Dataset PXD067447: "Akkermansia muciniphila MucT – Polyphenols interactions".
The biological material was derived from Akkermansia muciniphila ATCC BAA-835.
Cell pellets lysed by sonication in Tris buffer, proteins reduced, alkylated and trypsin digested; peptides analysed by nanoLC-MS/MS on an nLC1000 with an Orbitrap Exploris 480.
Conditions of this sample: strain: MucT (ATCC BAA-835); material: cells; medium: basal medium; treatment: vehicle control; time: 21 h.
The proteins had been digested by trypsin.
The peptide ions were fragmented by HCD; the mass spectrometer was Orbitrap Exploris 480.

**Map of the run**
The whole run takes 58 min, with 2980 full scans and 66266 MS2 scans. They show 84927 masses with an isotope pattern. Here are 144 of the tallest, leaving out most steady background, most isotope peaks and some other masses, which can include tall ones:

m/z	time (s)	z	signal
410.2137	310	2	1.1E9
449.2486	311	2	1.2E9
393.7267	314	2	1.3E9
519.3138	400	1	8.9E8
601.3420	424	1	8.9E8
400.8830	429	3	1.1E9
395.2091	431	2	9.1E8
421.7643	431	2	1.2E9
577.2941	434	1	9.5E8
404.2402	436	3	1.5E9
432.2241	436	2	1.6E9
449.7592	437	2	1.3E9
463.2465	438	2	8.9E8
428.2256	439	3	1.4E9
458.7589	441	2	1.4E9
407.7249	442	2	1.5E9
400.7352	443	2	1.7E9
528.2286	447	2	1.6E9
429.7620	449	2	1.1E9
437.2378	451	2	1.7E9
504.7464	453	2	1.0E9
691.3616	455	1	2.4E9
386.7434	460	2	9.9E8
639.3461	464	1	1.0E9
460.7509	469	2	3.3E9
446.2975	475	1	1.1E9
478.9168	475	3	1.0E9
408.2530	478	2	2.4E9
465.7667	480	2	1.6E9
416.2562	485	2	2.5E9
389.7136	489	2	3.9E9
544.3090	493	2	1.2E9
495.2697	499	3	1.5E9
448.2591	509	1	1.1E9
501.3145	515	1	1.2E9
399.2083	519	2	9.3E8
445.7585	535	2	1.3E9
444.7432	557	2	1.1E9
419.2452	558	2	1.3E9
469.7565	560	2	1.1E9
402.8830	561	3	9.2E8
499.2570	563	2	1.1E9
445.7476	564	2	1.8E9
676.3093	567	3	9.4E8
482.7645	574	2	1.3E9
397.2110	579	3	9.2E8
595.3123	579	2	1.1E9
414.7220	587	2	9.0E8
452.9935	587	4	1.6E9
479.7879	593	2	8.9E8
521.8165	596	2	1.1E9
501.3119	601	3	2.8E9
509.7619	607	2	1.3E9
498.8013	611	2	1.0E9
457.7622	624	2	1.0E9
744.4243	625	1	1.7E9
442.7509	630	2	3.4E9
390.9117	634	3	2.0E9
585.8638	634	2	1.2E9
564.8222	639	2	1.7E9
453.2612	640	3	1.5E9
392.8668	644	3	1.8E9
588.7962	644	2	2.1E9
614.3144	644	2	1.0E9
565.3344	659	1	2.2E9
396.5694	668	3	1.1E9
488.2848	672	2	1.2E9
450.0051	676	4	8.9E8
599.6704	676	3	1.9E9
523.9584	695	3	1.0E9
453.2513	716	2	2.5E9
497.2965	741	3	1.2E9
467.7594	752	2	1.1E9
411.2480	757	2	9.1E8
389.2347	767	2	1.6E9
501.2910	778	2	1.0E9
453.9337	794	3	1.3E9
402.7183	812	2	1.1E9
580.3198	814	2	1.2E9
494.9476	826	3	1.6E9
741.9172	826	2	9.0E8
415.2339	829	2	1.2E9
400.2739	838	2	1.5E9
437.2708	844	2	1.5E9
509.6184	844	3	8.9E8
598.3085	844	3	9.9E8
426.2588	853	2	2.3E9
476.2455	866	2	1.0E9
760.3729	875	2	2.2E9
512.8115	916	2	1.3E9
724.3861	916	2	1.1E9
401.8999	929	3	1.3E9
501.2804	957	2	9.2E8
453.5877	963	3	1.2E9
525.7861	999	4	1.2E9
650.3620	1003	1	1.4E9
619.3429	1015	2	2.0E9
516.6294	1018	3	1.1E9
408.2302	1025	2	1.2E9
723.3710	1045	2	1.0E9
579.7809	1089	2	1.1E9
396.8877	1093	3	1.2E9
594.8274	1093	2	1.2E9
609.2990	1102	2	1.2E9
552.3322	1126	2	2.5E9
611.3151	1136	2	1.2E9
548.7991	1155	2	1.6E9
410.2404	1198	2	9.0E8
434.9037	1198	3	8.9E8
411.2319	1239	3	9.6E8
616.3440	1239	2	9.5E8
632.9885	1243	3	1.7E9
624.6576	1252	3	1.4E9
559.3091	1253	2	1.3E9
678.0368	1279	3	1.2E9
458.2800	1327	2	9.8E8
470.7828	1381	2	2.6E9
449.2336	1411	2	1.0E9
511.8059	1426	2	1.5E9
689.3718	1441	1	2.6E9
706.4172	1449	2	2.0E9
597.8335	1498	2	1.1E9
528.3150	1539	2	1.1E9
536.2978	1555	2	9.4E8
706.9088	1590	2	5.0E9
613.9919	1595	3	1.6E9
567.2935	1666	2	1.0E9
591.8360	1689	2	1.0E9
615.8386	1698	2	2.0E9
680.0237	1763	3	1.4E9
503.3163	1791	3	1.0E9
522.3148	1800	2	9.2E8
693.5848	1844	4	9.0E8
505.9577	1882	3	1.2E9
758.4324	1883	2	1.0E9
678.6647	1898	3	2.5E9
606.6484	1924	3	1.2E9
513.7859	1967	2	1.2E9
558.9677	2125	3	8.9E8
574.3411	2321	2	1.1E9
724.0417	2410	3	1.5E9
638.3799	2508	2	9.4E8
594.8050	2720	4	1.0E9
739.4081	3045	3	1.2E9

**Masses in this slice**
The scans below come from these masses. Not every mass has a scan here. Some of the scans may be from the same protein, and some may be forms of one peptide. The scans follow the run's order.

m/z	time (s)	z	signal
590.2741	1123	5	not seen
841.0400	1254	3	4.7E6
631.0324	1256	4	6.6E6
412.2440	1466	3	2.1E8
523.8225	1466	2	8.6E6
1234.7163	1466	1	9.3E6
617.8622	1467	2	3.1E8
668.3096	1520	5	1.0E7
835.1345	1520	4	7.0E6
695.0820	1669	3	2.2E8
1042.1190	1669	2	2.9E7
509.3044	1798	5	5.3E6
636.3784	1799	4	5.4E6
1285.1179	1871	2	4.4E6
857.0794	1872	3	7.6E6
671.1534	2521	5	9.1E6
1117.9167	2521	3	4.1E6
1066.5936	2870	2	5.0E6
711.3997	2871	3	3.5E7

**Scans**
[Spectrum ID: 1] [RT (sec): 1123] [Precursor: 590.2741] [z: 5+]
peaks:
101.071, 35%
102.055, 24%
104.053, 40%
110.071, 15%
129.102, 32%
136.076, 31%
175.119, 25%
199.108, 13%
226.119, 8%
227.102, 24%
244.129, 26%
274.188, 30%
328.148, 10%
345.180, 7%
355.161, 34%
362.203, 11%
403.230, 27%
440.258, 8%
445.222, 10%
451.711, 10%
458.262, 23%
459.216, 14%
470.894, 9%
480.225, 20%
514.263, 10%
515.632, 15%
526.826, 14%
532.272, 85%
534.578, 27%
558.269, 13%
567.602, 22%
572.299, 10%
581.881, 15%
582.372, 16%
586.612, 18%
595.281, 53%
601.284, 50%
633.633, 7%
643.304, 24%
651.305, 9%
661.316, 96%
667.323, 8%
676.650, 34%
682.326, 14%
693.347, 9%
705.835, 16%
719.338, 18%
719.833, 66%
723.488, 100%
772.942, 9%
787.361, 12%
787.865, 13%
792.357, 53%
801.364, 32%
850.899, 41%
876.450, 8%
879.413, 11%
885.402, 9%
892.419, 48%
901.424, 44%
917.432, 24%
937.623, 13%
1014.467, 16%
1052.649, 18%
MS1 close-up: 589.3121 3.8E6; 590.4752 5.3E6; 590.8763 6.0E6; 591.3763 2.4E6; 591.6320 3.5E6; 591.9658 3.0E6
Fragment matches: y1 +R (175.12), y2 +V (274.19), y3 +E (403.23), y4 +E (532.27), y5 +E (661.32), y6 +M (792.36), b6 (693.35), b8 +SH (917.43), b12^2+ (651.31), b13^2+ +H (719.83), b13^3+ (480.23), b14^2+ +Y (801.36), b14^3+ (534.58), b15^2+ +V (850.90), b15^3+ (567.60), b16^2+ +T (901.42), b16^3+ (601.28), b17^3+ +P (633.63), b18^3+ +E (676.65), b19^3+ +Q (719.34), y4-H2O (514.26), y5-H2O (643.30), y7-H2O^2+ (451.71), b16-H2O^2+ (892.42), a2 (129.10), internal TP (199.11), internal PE (227.10), internal PET (328.15), internal PEQ (355.16), Imm-Q (101.07), Imm-E (102.06), Imm-M (104.05), Imm-H (110.07), Imm-Y (136.08)
What it could be: {"GVNRHESHPETGHYVTPEQMEEEVR": "very strong, 99%"}
From: beta-galactosidase (Amuc_0824, B2UQC2)

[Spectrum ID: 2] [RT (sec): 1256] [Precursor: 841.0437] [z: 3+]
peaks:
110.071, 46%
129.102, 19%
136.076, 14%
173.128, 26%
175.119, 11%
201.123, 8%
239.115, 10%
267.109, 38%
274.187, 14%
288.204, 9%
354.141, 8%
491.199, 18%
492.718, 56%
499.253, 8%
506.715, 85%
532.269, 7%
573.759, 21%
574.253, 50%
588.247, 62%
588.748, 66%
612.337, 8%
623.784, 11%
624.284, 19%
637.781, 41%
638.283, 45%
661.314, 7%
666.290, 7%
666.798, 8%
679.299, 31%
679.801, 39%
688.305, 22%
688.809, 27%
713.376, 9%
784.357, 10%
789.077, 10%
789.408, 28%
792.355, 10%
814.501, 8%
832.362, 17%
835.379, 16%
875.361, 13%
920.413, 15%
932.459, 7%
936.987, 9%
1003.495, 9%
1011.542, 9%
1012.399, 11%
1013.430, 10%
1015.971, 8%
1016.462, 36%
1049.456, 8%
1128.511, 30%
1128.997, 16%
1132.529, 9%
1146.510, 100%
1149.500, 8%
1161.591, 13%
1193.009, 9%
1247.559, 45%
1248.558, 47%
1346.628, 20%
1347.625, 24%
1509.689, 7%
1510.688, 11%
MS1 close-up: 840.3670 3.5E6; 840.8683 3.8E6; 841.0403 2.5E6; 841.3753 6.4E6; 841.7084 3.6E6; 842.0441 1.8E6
Against scan 1, this peptide measures about 426.22 Da lighter. The peaks in common include that scan's y1, y2, y4, y5 and y6. Moved by the same mass, divided by the ion's charge: scan 1's b8 to 491.20 (b4 here), b13^2+ to 506.72 (b9^2+ here), b15^2+ to 637.78 (b11^2+ here), b16^2+ to 688.31 (b12^2+ here).
Fragment matches: y1 +R (175.12), y2 +V (274.19), y4 +EE (532.27), y5 +E (661.31), y6 +M (792.36), y7 +Q (920.41), y8 +E (1049.46), y9 +P (1146.51), y9^2+ (573.76), y10 +T (1247.56), y10^2+ (624.28), y11 +V (1346.63), y12 +Y (1509.69), b2 +HE (267.11), b3 +S (354.14), b4 +H (491.20), b5 +P (588.25), b8 +ETG (875.36), b9^2+ +H (506.72), b11^2+ +YV (637.78), b12^2+ +T (688.31), b12-H2O^2+ (679.30), a2 (239.12), internal VT-CO (173.13), internal VT (201.12), Imm-H (110.07), Imm-Y (136.08), b11^2+ 13C (638.28), b12-H2O^2+ 13C (679.80), b12^2+ 13C (688.81), y10 13C (1248.56), y11 13C (1347.63), y12 13C (1510.69)
What it could be: {"HESHPETGHYVTPEQMEEEVR": "very strong, 99%"}
From: beta-galactosidase (Amuc_0824, B2UQC2)

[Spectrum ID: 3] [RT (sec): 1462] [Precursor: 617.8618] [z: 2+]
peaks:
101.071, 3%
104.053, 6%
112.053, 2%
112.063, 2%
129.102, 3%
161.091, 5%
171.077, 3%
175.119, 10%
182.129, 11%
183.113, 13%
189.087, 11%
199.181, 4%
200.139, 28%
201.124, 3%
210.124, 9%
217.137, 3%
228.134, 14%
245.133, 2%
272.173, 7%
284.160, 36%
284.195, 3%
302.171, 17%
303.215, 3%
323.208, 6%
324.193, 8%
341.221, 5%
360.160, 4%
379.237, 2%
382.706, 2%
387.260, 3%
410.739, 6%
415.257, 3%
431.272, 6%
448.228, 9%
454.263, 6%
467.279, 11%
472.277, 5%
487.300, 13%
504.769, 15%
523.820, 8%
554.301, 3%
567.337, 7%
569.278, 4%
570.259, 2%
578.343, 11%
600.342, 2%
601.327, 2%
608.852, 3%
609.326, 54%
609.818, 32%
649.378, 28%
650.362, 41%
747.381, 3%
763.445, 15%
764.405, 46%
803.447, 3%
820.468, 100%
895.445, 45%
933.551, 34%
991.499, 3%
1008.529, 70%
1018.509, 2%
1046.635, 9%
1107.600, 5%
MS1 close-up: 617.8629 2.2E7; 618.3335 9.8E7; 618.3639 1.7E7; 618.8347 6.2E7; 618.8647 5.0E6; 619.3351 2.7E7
Fragment matches: y1 +R (175.12), y2 +P (272.17), y4 +SK (487.30), y5 +Y (650.36), y6 +I (763.45), y7 +G (820.47), y7^2+ (410.74), y8 +L (933.55), y8^2+ (467.28), y9 +L (1046.64), y9^2+ (523.82), y10^2+ +S (567.34), b2 +TS (189.09), b3 +L (302.17), b4 +L (415.26), b5 +G (472.28), y7-NH3 (803.45), b2-H2O (171.08), b3-H2O (284.16), b5-H2O (454.26), a2 (161.09), a4 (387.26), parent-H2O^2+ (608.85), internal SL-H2O (183.11), internal SL (201.12), internal LLG (284.20)
What it could be: {"TSLLGIYSKPR": "very strong, 99%"}
From: beta-galactosidase (Amuc_0824, B2UQC2)
Likely interfering peptide: QVLMDAFQKR, 2+, precursor 618.33. Ions: b2 (228.13), y2 (303.22), b3 (341.22), y3 (431.27), y4 (578.34), y5 (649.38), y6 (764.41), y7 (895.45), y8 (1008.53), y9 (1107.60)

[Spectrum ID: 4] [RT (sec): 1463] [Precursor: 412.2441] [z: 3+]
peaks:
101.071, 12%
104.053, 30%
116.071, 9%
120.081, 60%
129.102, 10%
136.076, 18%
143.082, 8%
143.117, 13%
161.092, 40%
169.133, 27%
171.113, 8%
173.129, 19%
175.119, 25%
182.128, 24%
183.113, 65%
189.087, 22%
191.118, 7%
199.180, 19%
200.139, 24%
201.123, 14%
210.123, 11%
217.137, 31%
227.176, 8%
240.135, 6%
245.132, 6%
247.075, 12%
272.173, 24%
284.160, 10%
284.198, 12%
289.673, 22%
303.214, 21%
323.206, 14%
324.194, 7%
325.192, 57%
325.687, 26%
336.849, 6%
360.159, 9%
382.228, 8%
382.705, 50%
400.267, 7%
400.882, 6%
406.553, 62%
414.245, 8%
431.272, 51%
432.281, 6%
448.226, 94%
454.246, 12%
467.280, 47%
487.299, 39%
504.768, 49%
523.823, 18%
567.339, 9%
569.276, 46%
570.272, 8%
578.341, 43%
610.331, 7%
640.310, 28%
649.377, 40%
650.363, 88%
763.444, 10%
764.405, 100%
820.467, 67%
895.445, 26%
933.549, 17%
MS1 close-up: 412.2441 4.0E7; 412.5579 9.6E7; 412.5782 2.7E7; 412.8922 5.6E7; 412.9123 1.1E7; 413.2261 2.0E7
Same neutral mass as scan 3, at another charge and at about the same time. The peaks in common include that scan's y4, y5, y6, y7, y8, y8^2+, y9^2+ and y10^2+.
Fragment matches: y1 +R (175.12), y2 +P (272.17), y3 +K (400.27), y4 +S (487.30), y5 +Y (650.36), y5^2+ (325.69), y6 +I (763.44), y6^2+ (382.23), y7 +G (820.47), y8 +L (933.55), y8^2+ (467.28), y9^2+ +L (523.82), y10^2+ +S (567.34), b2 +TS (189.09), b3-H2O (284.16), a2 (161.09), internal LLG (284.20), Imm-Y (136.08)
What it could be: {"TSLLGIYSKPR": "very strong, 99%"}
From: beta-galactosidase (Amuc_0824, B2UQC2)
Likely interfering peptide: QVLMDAFQKR, 3+, precursor 412.56. Ions: y2 (303.21), y3 (431.27), y4 (578.34), y5 (649.38), y6 (764.41), y7 (895.45)

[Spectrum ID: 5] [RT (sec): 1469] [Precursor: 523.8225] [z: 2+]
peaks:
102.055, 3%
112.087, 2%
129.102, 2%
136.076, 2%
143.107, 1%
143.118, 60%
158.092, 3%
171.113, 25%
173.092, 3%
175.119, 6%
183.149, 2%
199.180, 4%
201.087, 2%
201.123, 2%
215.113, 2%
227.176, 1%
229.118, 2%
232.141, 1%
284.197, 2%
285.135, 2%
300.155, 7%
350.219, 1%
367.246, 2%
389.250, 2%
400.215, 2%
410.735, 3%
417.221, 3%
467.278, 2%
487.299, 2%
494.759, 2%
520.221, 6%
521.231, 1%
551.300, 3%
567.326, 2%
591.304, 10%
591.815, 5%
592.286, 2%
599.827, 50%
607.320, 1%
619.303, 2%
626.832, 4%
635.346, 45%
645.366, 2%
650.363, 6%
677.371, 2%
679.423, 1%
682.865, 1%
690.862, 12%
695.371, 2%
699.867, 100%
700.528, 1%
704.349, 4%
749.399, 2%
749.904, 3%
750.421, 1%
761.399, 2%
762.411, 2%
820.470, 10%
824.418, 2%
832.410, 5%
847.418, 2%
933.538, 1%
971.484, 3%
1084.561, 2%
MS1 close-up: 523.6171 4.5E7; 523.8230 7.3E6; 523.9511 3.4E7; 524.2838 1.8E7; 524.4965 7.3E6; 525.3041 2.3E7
Relative to scan 3, this peptide measures about 188.08 Da lighter. The two peak together, so the shorter may have broken off the longer in the ion source. The peaks in common include that scan's y1, y4, y5, y7, y7^2+ and y8^2+. Shifted by that mass: scan 3's b4 to 227.18 (b2 here), b5 to 284.20 (b3 here).
Fragment matches: y1 +R (175.12), y4 +SKP (487.30), y5 +Y (650.36), y7 +GI (820.47), y7^2+ (410.74), y8^2+ +L (467.28), b2 +LL (227.18), b3 +G (284.20), y1-NH3 (158.09), a2 (199.18), Imm-R-NH3 (112.09), Imm-Y (136.08)
What it could be: {"LLGIYSKPR": "moderate, 75%"}
From: beta-galactosidase (Amuc_0824, B2UQC2), if the peptide is right

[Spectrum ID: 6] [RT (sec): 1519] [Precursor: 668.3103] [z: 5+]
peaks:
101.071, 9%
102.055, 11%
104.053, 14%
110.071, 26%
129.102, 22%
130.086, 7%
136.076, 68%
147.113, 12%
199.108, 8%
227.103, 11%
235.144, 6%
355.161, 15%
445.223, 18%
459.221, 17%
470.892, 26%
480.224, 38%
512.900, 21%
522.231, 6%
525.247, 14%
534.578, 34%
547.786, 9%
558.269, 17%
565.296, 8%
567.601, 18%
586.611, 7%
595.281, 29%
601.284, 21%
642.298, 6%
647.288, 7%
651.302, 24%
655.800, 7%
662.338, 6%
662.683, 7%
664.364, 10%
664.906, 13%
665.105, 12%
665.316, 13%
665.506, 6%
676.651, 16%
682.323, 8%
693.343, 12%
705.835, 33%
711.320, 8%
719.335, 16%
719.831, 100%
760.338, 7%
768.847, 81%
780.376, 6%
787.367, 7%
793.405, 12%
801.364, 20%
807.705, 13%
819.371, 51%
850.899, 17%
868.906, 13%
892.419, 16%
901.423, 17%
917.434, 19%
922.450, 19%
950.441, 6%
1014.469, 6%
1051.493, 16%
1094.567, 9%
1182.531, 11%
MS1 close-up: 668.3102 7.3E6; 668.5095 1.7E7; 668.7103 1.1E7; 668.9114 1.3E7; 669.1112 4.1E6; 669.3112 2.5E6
Compared with scan 1, this peptide measures about 390.18 Da heavier. Shared peaks include that scan's b14^2+, b14^3+, b15^2+, b15^3+, b16^2+, b16^3+, b18^3+ and b19^3+. Moved by the same mass: that scan's y1 to 565.30 (y4 here), y2 to 664.36 (y5 here), y3 to 793.41 (y6 here), y4 to 922.45 (y7 here), y5 to 1051.49 (y8 here).
Fragment matches: y1 +K (147.11), y4 +RMM (565.30), y5 +V (664.36), y6 +E (793.41), y7 +E (922.45), y8 +E (1051.49), y9 +M (1182.53), y10^2+ +Q (655.80), y12^2+ +PE (768.85), y12^3+ (512.90), y13^2+ +T (819.37), y14^2+ +V (868.91), y15^2+ +Y (950.44), y20^3+ (807.71), b6 (693.34), b7 +S (780.38), b8 +H (917.43), b8^2+ (459.22), b12^2+ (651.30), b13^2+ +H (719.83), b13^3+ (480.22), b14^2+ +Y (801.36), b14^3+ (534.58), b15^2+ +V (850.90), b15^3+ (567.60), b16^2+ +T (901.42), b16^3+ (601.28), b18^3+ +PE (676.65), b19^3+ +Q (719.34), y1-NH3 (130.09), y10-NH3^2+ (647.29), y12-NH3^2+ (760.34), b12-H2O^2+ (642.30), b13-NH3^2+ (711.32), b16-H2O^2+ (892.42), a2 (129.10), parent-NH3^5+ (664.91), internal TP (199.11), internal PE (227.10), internal PEQ (355.16), internal PETGH (522.23), Imm-Q (101.07), Imm-E (102.06), Imm-M (104.05), Imm-H (110.07), Imm-Y (136.08), parent-NH3^5+ 13C (665.11)
What it could be: {"GVNRHESHPETGHYVTPEQMEEEVRMMK": "very strong, 99%"}
From: beta-galactosidase (Amuc_0824, B2UQC2)

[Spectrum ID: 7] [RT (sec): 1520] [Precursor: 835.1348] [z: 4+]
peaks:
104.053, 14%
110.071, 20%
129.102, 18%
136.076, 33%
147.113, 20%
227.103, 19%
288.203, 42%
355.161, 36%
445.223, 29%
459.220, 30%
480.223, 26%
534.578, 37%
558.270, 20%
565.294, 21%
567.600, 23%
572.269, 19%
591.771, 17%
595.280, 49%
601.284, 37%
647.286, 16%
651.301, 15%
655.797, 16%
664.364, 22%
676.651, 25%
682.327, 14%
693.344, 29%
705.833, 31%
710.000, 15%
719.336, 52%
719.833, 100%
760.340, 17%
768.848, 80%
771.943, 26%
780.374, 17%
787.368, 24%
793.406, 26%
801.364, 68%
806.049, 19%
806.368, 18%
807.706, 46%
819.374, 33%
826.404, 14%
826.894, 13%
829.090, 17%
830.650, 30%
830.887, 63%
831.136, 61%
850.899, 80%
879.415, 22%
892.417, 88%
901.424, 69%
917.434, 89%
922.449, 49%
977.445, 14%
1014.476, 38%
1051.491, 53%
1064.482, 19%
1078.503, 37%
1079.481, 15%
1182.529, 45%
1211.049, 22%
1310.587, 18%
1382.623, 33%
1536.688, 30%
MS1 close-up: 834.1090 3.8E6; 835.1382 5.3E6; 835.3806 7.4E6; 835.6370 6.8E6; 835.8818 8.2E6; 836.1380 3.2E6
Same neutral mass as scan 6, at another charge and at about the same time. The peaks in common include scan 6's y6, y7, y8, y9, y10^2+, y12^2+, y13^2+ and y20^3+.
Fragment matches: y1 +K (147.11), y4 +RMM (565.29), y5 +V (664.36), y6 +E (793.41), y7 +E (922.45), y8 +E (1051.49), y9 +M (1182.53), y9^2+ (591.77), y10 +Q (1310.59), y10^2+ (655.80), y12 +PE (1536.69), y12^2+ (768.85), y13^2+ +T (819.37), y20^2+ (1211.05), y20^3+ (807.71), b6 (693.34), b7 +S (780.37), b8 +H (917.43), b8^2+ (459.22), b10^2+ +PE (572.27), b12^2+ +TG (651.30), b13^2+ +H (719.83), b13^3+ (480.22), b14^2+ +Y (801.36), b14^3+ (534.58), b15^2+ +V (850.90), b15^3+ (567.60), b16^2+ +T (901.42), b16^3+ (601.28), b18^3+ +PE (676.65), b19^2+ +Q (1078.50), b19^3+ (719.34), b27^3+ (1064.48), y10-NH3^2+ (647.29), y12-NH3^2+ (760.34), b16-H2O^2+ (892.42), a2 (129.10), internal PE (227.10), internal PEQ (355.16), Imm-M (104.05), Imm-H (110.07), Imm-Y (136.08)
What it could be: {"GVNRHESHPETGHYVTPEQMEEEVRMMK": "very strong, 99%"}
From: beta-galactosidase (Amuc_0824, B2UQC2)

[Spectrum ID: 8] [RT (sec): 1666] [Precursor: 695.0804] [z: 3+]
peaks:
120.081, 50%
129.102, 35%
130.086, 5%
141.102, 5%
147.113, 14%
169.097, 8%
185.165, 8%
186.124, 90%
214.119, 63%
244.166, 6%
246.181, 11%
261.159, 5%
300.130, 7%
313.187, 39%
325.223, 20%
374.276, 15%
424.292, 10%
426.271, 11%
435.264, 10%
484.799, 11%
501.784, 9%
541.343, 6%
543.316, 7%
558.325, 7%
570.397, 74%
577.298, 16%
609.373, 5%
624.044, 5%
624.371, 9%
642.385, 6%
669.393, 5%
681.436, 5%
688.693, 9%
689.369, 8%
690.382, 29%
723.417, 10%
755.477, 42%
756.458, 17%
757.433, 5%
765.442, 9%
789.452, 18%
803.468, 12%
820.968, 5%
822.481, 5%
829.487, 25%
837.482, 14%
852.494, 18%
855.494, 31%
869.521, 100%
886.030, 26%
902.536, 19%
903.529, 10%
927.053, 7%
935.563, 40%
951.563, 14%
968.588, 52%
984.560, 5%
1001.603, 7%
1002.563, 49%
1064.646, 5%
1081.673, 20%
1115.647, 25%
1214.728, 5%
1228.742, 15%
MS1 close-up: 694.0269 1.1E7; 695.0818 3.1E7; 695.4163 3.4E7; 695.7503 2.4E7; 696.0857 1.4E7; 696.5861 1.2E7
Fragment matches: y1 +K (147.11), y2 +V (246.18), y3 +K (374.28), y5 +PV (570.40), y7 +GQ (755.48), y8 +N (869.52), y8^2+ (435.26), y9 +V (968.59), y9^2+ (484.80), y10 +L (1081.67), y10^2+ (541.34), y11 +F (1228.74), y14^2+ +DSV (765.44), y15^2+ +K (829.49), y16^2+ +I (886.03), y17^2+ +V (935.56), y17^3+ (624.04), b2 +NV (214.12), b3 +V (313.19), b4 +I (426.27), b6 +KD (669.39), b8 +SV (855.49), b9 +F (1002.56), b9^2+ (501.78), b10 +L (1115.65), b10^2+ (558.33), y1-H2O (129.10), y1-NH3 (130.09), y6-NH3 (681.44), y8-NH3 (852.49), y9-NH3 (951.56), y10-NH3 (1064.65), y15-NH3^2+ (820.97), y17-NH3^2+ (927.05), b8-H2O (837.48), b9-H2O (984.56), a2 (186.12), internal FL (261.16), internal NGQ (300.13), internal PVK (325.22), internal PVKV (424.29), Imm-F (120.08)
What it could be: {"NVVIKDSVFLVNGQPVKVK": "very strong, 99%"}
From: beta-galactosidase (Amuc_0824, B2UQC2)

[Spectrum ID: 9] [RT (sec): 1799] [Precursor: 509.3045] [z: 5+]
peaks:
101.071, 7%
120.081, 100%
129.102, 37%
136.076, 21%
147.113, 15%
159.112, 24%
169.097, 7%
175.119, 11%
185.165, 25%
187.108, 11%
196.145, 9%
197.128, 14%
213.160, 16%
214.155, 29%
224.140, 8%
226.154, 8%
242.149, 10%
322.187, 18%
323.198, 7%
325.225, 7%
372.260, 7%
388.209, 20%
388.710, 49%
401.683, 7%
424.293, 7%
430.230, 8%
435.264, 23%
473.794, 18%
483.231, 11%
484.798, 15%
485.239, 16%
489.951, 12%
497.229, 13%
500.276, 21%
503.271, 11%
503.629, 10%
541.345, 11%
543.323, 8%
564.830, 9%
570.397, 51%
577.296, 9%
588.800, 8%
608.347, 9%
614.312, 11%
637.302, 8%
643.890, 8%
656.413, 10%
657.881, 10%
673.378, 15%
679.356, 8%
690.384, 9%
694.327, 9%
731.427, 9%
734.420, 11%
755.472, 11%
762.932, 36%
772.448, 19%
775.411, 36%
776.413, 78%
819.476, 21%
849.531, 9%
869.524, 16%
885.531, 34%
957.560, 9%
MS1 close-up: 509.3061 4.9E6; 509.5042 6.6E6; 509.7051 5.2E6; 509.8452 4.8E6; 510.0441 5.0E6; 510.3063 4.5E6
Against scan 8, this peptide measures about 459.27 Da heavier. Recurring here: scan 8's y1, y5, y7, y8, y8^2+, y9^2+ and y10^2+. Moved by the same mass: that scan's b2 to 673.38 (b6 here), b3 to 772.45 (b7 here), b4 to 885.53 (b8 here).
Fragment matches: y1 +K (147.11), y5 (570.40), y7 +GQ (755.47), y8 +N (869.52), y8^2+ (435.26), y9^2+ +V (484.80), y10^2+ +L (541.35), b6 (673.38), b7 +V (772.45), b8 +I (885.53), b10^2+ +KD (564.83), b11^2+ +S (608.35), b12^2+ +V (657.88), a2 (129.10), internal PVK (325.23), internal PVKV (424.29), internal KDSV (430.23), Imm-Q (101.07), Imm-F (120.08)
What it could be: {"VGFRNVVIKDSVFLVNGQPVKVK": "very strong, 99%"}
From: beta-galactosidase (Amuc_0824, B2UQC2)

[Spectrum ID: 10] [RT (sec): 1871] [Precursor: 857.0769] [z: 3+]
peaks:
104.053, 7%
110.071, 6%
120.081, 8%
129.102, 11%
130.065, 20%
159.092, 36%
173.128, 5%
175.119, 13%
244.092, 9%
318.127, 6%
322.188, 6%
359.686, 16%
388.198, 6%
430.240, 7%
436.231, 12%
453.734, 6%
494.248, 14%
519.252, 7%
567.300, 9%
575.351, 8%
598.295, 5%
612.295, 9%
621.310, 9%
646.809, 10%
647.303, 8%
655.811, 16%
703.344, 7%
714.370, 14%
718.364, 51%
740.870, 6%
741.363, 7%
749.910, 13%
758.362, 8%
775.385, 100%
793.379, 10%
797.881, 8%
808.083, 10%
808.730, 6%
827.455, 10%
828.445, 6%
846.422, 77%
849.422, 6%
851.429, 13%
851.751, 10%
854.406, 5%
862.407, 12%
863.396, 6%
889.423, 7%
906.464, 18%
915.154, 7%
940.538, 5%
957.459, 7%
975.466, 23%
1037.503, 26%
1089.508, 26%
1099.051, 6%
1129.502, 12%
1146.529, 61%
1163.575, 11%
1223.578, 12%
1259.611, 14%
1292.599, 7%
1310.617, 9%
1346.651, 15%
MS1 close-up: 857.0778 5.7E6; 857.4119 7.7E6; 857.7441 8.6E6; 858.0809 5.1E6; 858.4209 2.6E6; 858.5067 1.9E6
Fragment matches: y1 +R (175.12), y2 +F (322.19), y3 +N (436.23), y5 +GQ (621.31), y6 +P (718.36), y6^2+ (359.69), y7 +G (775.39), y7^2+ (388.20), y8 +A (846.42), y9 +E (975.47), y10 +N (1089.51), y11 +G (1146.53), y12 +L (1259.61), y13 +S (1346.65), b4 (494.25), b7 +PCV (793.38), b8 +I (906.46), b8^2+ (453.73), b9 +M (1037.50), b9^2+ (519.25), b10 +W (1223.58), b10^2+ (612.30), b11 +S (1310.62), b11^2+ (655.81), b13^2+ +LG (740.87), b14^2+ +N (797.88), b15^2+ +E (862.41), y7-NH3 (758.36), y9-H2O (957.46), y11-NH3 (1129.50), b11-H2O (1292.60), b11-H2O^2+ (646.81), b11-NH3^2+ (647.30), b12-H2O^2+ (703.34), internal NE (244.09), internal MW (318.13), Imm-M (104.05), Imm-H (110.07), Imm-F (120.08), Imm-W (159.09)
What it could be: {"NKNHPCVIMWSLGNEAGPGQNFR": "very strong, 99%"}
From: beta-galactosidase (Amuc_0824, B2UQC2)

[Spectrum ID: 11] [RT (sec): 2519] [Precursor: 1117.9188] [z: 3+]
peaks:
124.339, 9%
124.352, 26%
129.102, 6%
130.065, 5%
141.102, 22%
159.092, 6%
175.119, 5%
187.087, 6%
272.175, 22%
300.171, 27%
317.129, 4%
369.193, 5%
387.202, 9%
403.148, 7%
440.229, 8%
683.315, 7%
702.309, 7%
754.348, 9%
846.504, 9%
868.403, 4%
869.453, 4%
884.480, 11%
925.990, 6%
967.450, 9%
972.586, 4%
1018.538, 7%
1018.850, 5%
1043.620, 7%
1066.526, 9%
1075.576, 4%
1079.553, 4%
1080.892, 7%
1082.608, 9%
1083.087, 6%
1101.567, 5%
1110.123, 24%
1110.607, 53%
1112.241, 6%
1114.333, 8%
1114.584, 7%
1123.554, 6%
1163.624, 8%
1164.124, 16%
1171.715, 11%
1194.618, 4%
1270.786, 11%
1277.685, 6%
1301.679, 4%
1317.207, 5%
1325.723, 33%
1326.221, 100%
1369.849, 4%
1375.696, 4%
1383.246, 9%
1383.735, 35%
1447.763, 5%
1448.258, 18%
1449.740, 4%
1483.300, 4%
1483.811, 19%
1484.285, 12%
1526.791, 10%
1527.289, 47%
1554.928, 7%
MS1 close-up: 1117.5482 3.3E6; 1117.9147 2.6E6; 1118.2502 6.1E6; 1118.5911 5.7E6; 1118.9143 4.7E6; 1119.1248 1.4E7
Fragment matches: y1 +R (175.12), y9 (1066.53), y10 +G (1123.55), y20^2+ (1163.62), y23^2+ +PNL (1325.72), y24^2+ +D (1383.25), y25^2+ +E (1447.76), y27^2+ +SA (1526.79), b2 +LW (300.17), b3 +S (387.20), b6 +AED (702.31), y23-NH3^2+ (1317.21), b3-H2O (369.19), b4-H2O (440.23), a2 (272.18), parent-NH3^3+ (1112.24), internal SAED (403.15), Imm-W (159.09), y20^2+ 13C (1164.12), y23^2+ 13C (1326.22)
What it could be: {"LWSAEDPNLYTLVLTLKRDGKTEEMVSSR": "strong, 90%"}
From: beta-galactosidase (Amuc_0824, B2UQC2)

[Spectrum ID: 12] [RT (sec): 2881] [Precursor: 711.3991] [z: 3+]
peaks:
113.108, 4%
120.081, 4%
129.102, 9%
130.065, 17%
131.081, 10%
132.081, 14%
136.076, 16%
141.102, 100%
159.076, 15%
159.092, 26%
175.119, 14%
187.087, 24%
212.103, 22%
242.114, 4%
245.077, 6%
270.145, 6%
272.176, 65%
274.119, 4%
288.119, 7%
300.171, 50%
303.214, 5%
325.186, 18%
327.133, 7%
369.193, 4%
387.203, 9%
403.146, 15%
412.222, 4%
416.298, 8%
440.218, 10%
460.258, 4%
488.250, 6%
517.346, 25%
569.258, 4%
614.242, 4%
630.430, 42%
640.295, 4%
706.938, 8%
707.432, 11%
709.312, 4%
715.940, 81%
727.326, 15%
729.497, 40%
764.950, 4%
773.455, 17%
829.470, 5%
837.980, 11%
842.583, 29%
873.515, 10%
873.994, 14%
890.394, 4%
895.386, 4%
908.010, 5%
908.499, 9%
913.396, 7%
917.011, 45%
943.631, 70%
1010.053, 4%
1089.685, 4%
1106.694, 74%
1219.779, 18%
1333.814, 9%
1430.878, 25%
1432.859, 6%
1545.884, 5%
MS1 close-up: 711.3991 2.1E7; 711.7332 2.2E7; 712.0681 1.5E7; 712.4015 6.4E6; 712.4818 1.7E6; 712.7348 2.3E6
Relative to scan 11, this peptide measures about 1219.56 Da lighter. Shared peaks include that scan's b2, b3 and y1. Shifted by that mass, divided by the ion's charge: scan 11's y23^2+ to 715.94 (y12^2+ here), y24^2+ to 773.46 (y13^2+ here), y25^2+ to 837.98 (y14^2+ here), y27^2+ to 917.01 (y16^2+ here).
Fragment matches: y1 +R (175.12), y2 +K (303.21), y3 +L (416.30), y4 +T (517.35), y5 +L (630.43), y6 +V (729.50), y7 +L (842.58), y8 +T (943.63), y9 +Y (1106.69), y10 +L (1219.78), y11 +N (1333.81), y12 +P (1430.88), y12^2+ (715.94), y13^2+ +D (773.46), y14^2+ +E (837.98), y16^2+ +SA (917.01), y17^2+ +W (1010.05), b2 +LW (300.17), b3 +S (387.20), y12-H2O^2+ (706.94), y12-NH3^2+ (707.43), y14-NH3^2+ (829.47), y16-H2O^2+ (908.01), y16-NH3^2+ (908.50), b3-H2O (369.19), a2 (272.18), internal SA-CO (131.08), internal SA (159.08), internal PN (212.10), internal ED (245.08), internal WS (274.12), internal SAE (288.12), internal PNL (325.19), internal DPN (327.13), internal SAED (403.15), internal DPNL (440.22), internal PNLY (488.25), Imm-Y (136.08), Imm-W (159.09)
What it could be: {"LWSAEDPNLYTLVLTLKR": "very strong, 99%"}
From: beta-galactosidase (Amuc_0824, B2UQC2)

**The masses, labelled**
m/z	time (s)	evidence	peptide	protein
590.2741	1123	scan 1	GVNRHESHPETGHYVTPEQMEEEVR	beta-galactosidase (B2UQC2)
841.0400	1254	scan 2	HESHPETGHYVTPEQMEEEVR	beta-galactosidase (B2UQC2)
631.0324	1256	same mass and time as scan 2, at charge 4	HESHPETGHYVTPEQMEEEVR	beta-galactosidase (B2UQC2)
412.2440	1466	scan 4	TSLLGIYSKPR	beta-galactosidase (B2UQC2)
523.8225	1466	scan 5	LLGIYSKPR (uncertain)	beta-galactosidase (B2UQC2), if the peptide is right
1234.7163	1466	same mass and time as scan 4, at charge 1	TSLLGIYSKPR	beta-galactosidase (B2UQC2)
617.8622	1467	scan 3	TSLLGIYSKPR	beta-galactosidase (B2UQC2)
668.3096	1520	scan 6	GVNRHESHPETGHYVTPEQMEEEVRMMK	beta-galactosidase (B2UQC2)
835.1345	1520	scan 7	GVNRHESHPETGHYVTPEQMEEEVRMMK	beta-galactosidase (B2UQC2)
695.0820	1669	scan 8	NVVIKDSVFLVNGQPVKVK	beta-galactosidase (B2UQC2)
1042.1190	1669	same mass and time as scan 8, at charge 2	NVVIKDSVFLVNGQPVKVK	beta-galactosidase (B2UQC2)
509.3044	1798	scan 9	VGFRNVVIKDSVFLVNGQPVKVK	beta-galactosidase (B2UQC2)
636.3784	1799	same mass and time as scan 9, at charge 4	VGFRNVVIKDSVFLVNGQPVKVK	beta-galactosidase (B2UQC2)
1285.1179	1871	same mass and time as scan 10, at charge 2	NKNHPCVIMWSLGNEAGPGQNFR	beta-galactosidase (B2UQC2)
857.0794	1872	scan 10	NKNHPCVIMWSLGNEAGPGQNFR	beta-galactosidase (B2UQC2)
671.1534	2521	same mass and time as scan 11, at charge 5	LWSAEDPNLYTLVLTLKRDGKTEEMVSSR	beta-galactosidase (B2UQC2)
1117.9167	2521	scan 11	LWSAEDPNLYTLVLTLKRDGKTEEMVSSR	beta-galactosidase (B2UQC2)
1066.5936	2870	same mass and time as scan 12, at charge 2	LWSAEDPNLYTLVLTLKR	beta-galactosidase (B2UQC2)
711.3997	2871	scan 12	LWSAEDPNLYTLVLTLKR	beta-galactosidase (B2UQC2)

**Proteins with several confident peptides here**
- Scans 1, 2, 3, 4, 6, 7, 8, 9, 10, 11 and 12: 9 peptides of beta-galactosidase (Amuc_0824, B2UQC2). These scans cover residues 355-445 and 513-535 of its 1264 residues. Scan 5 may belong here too.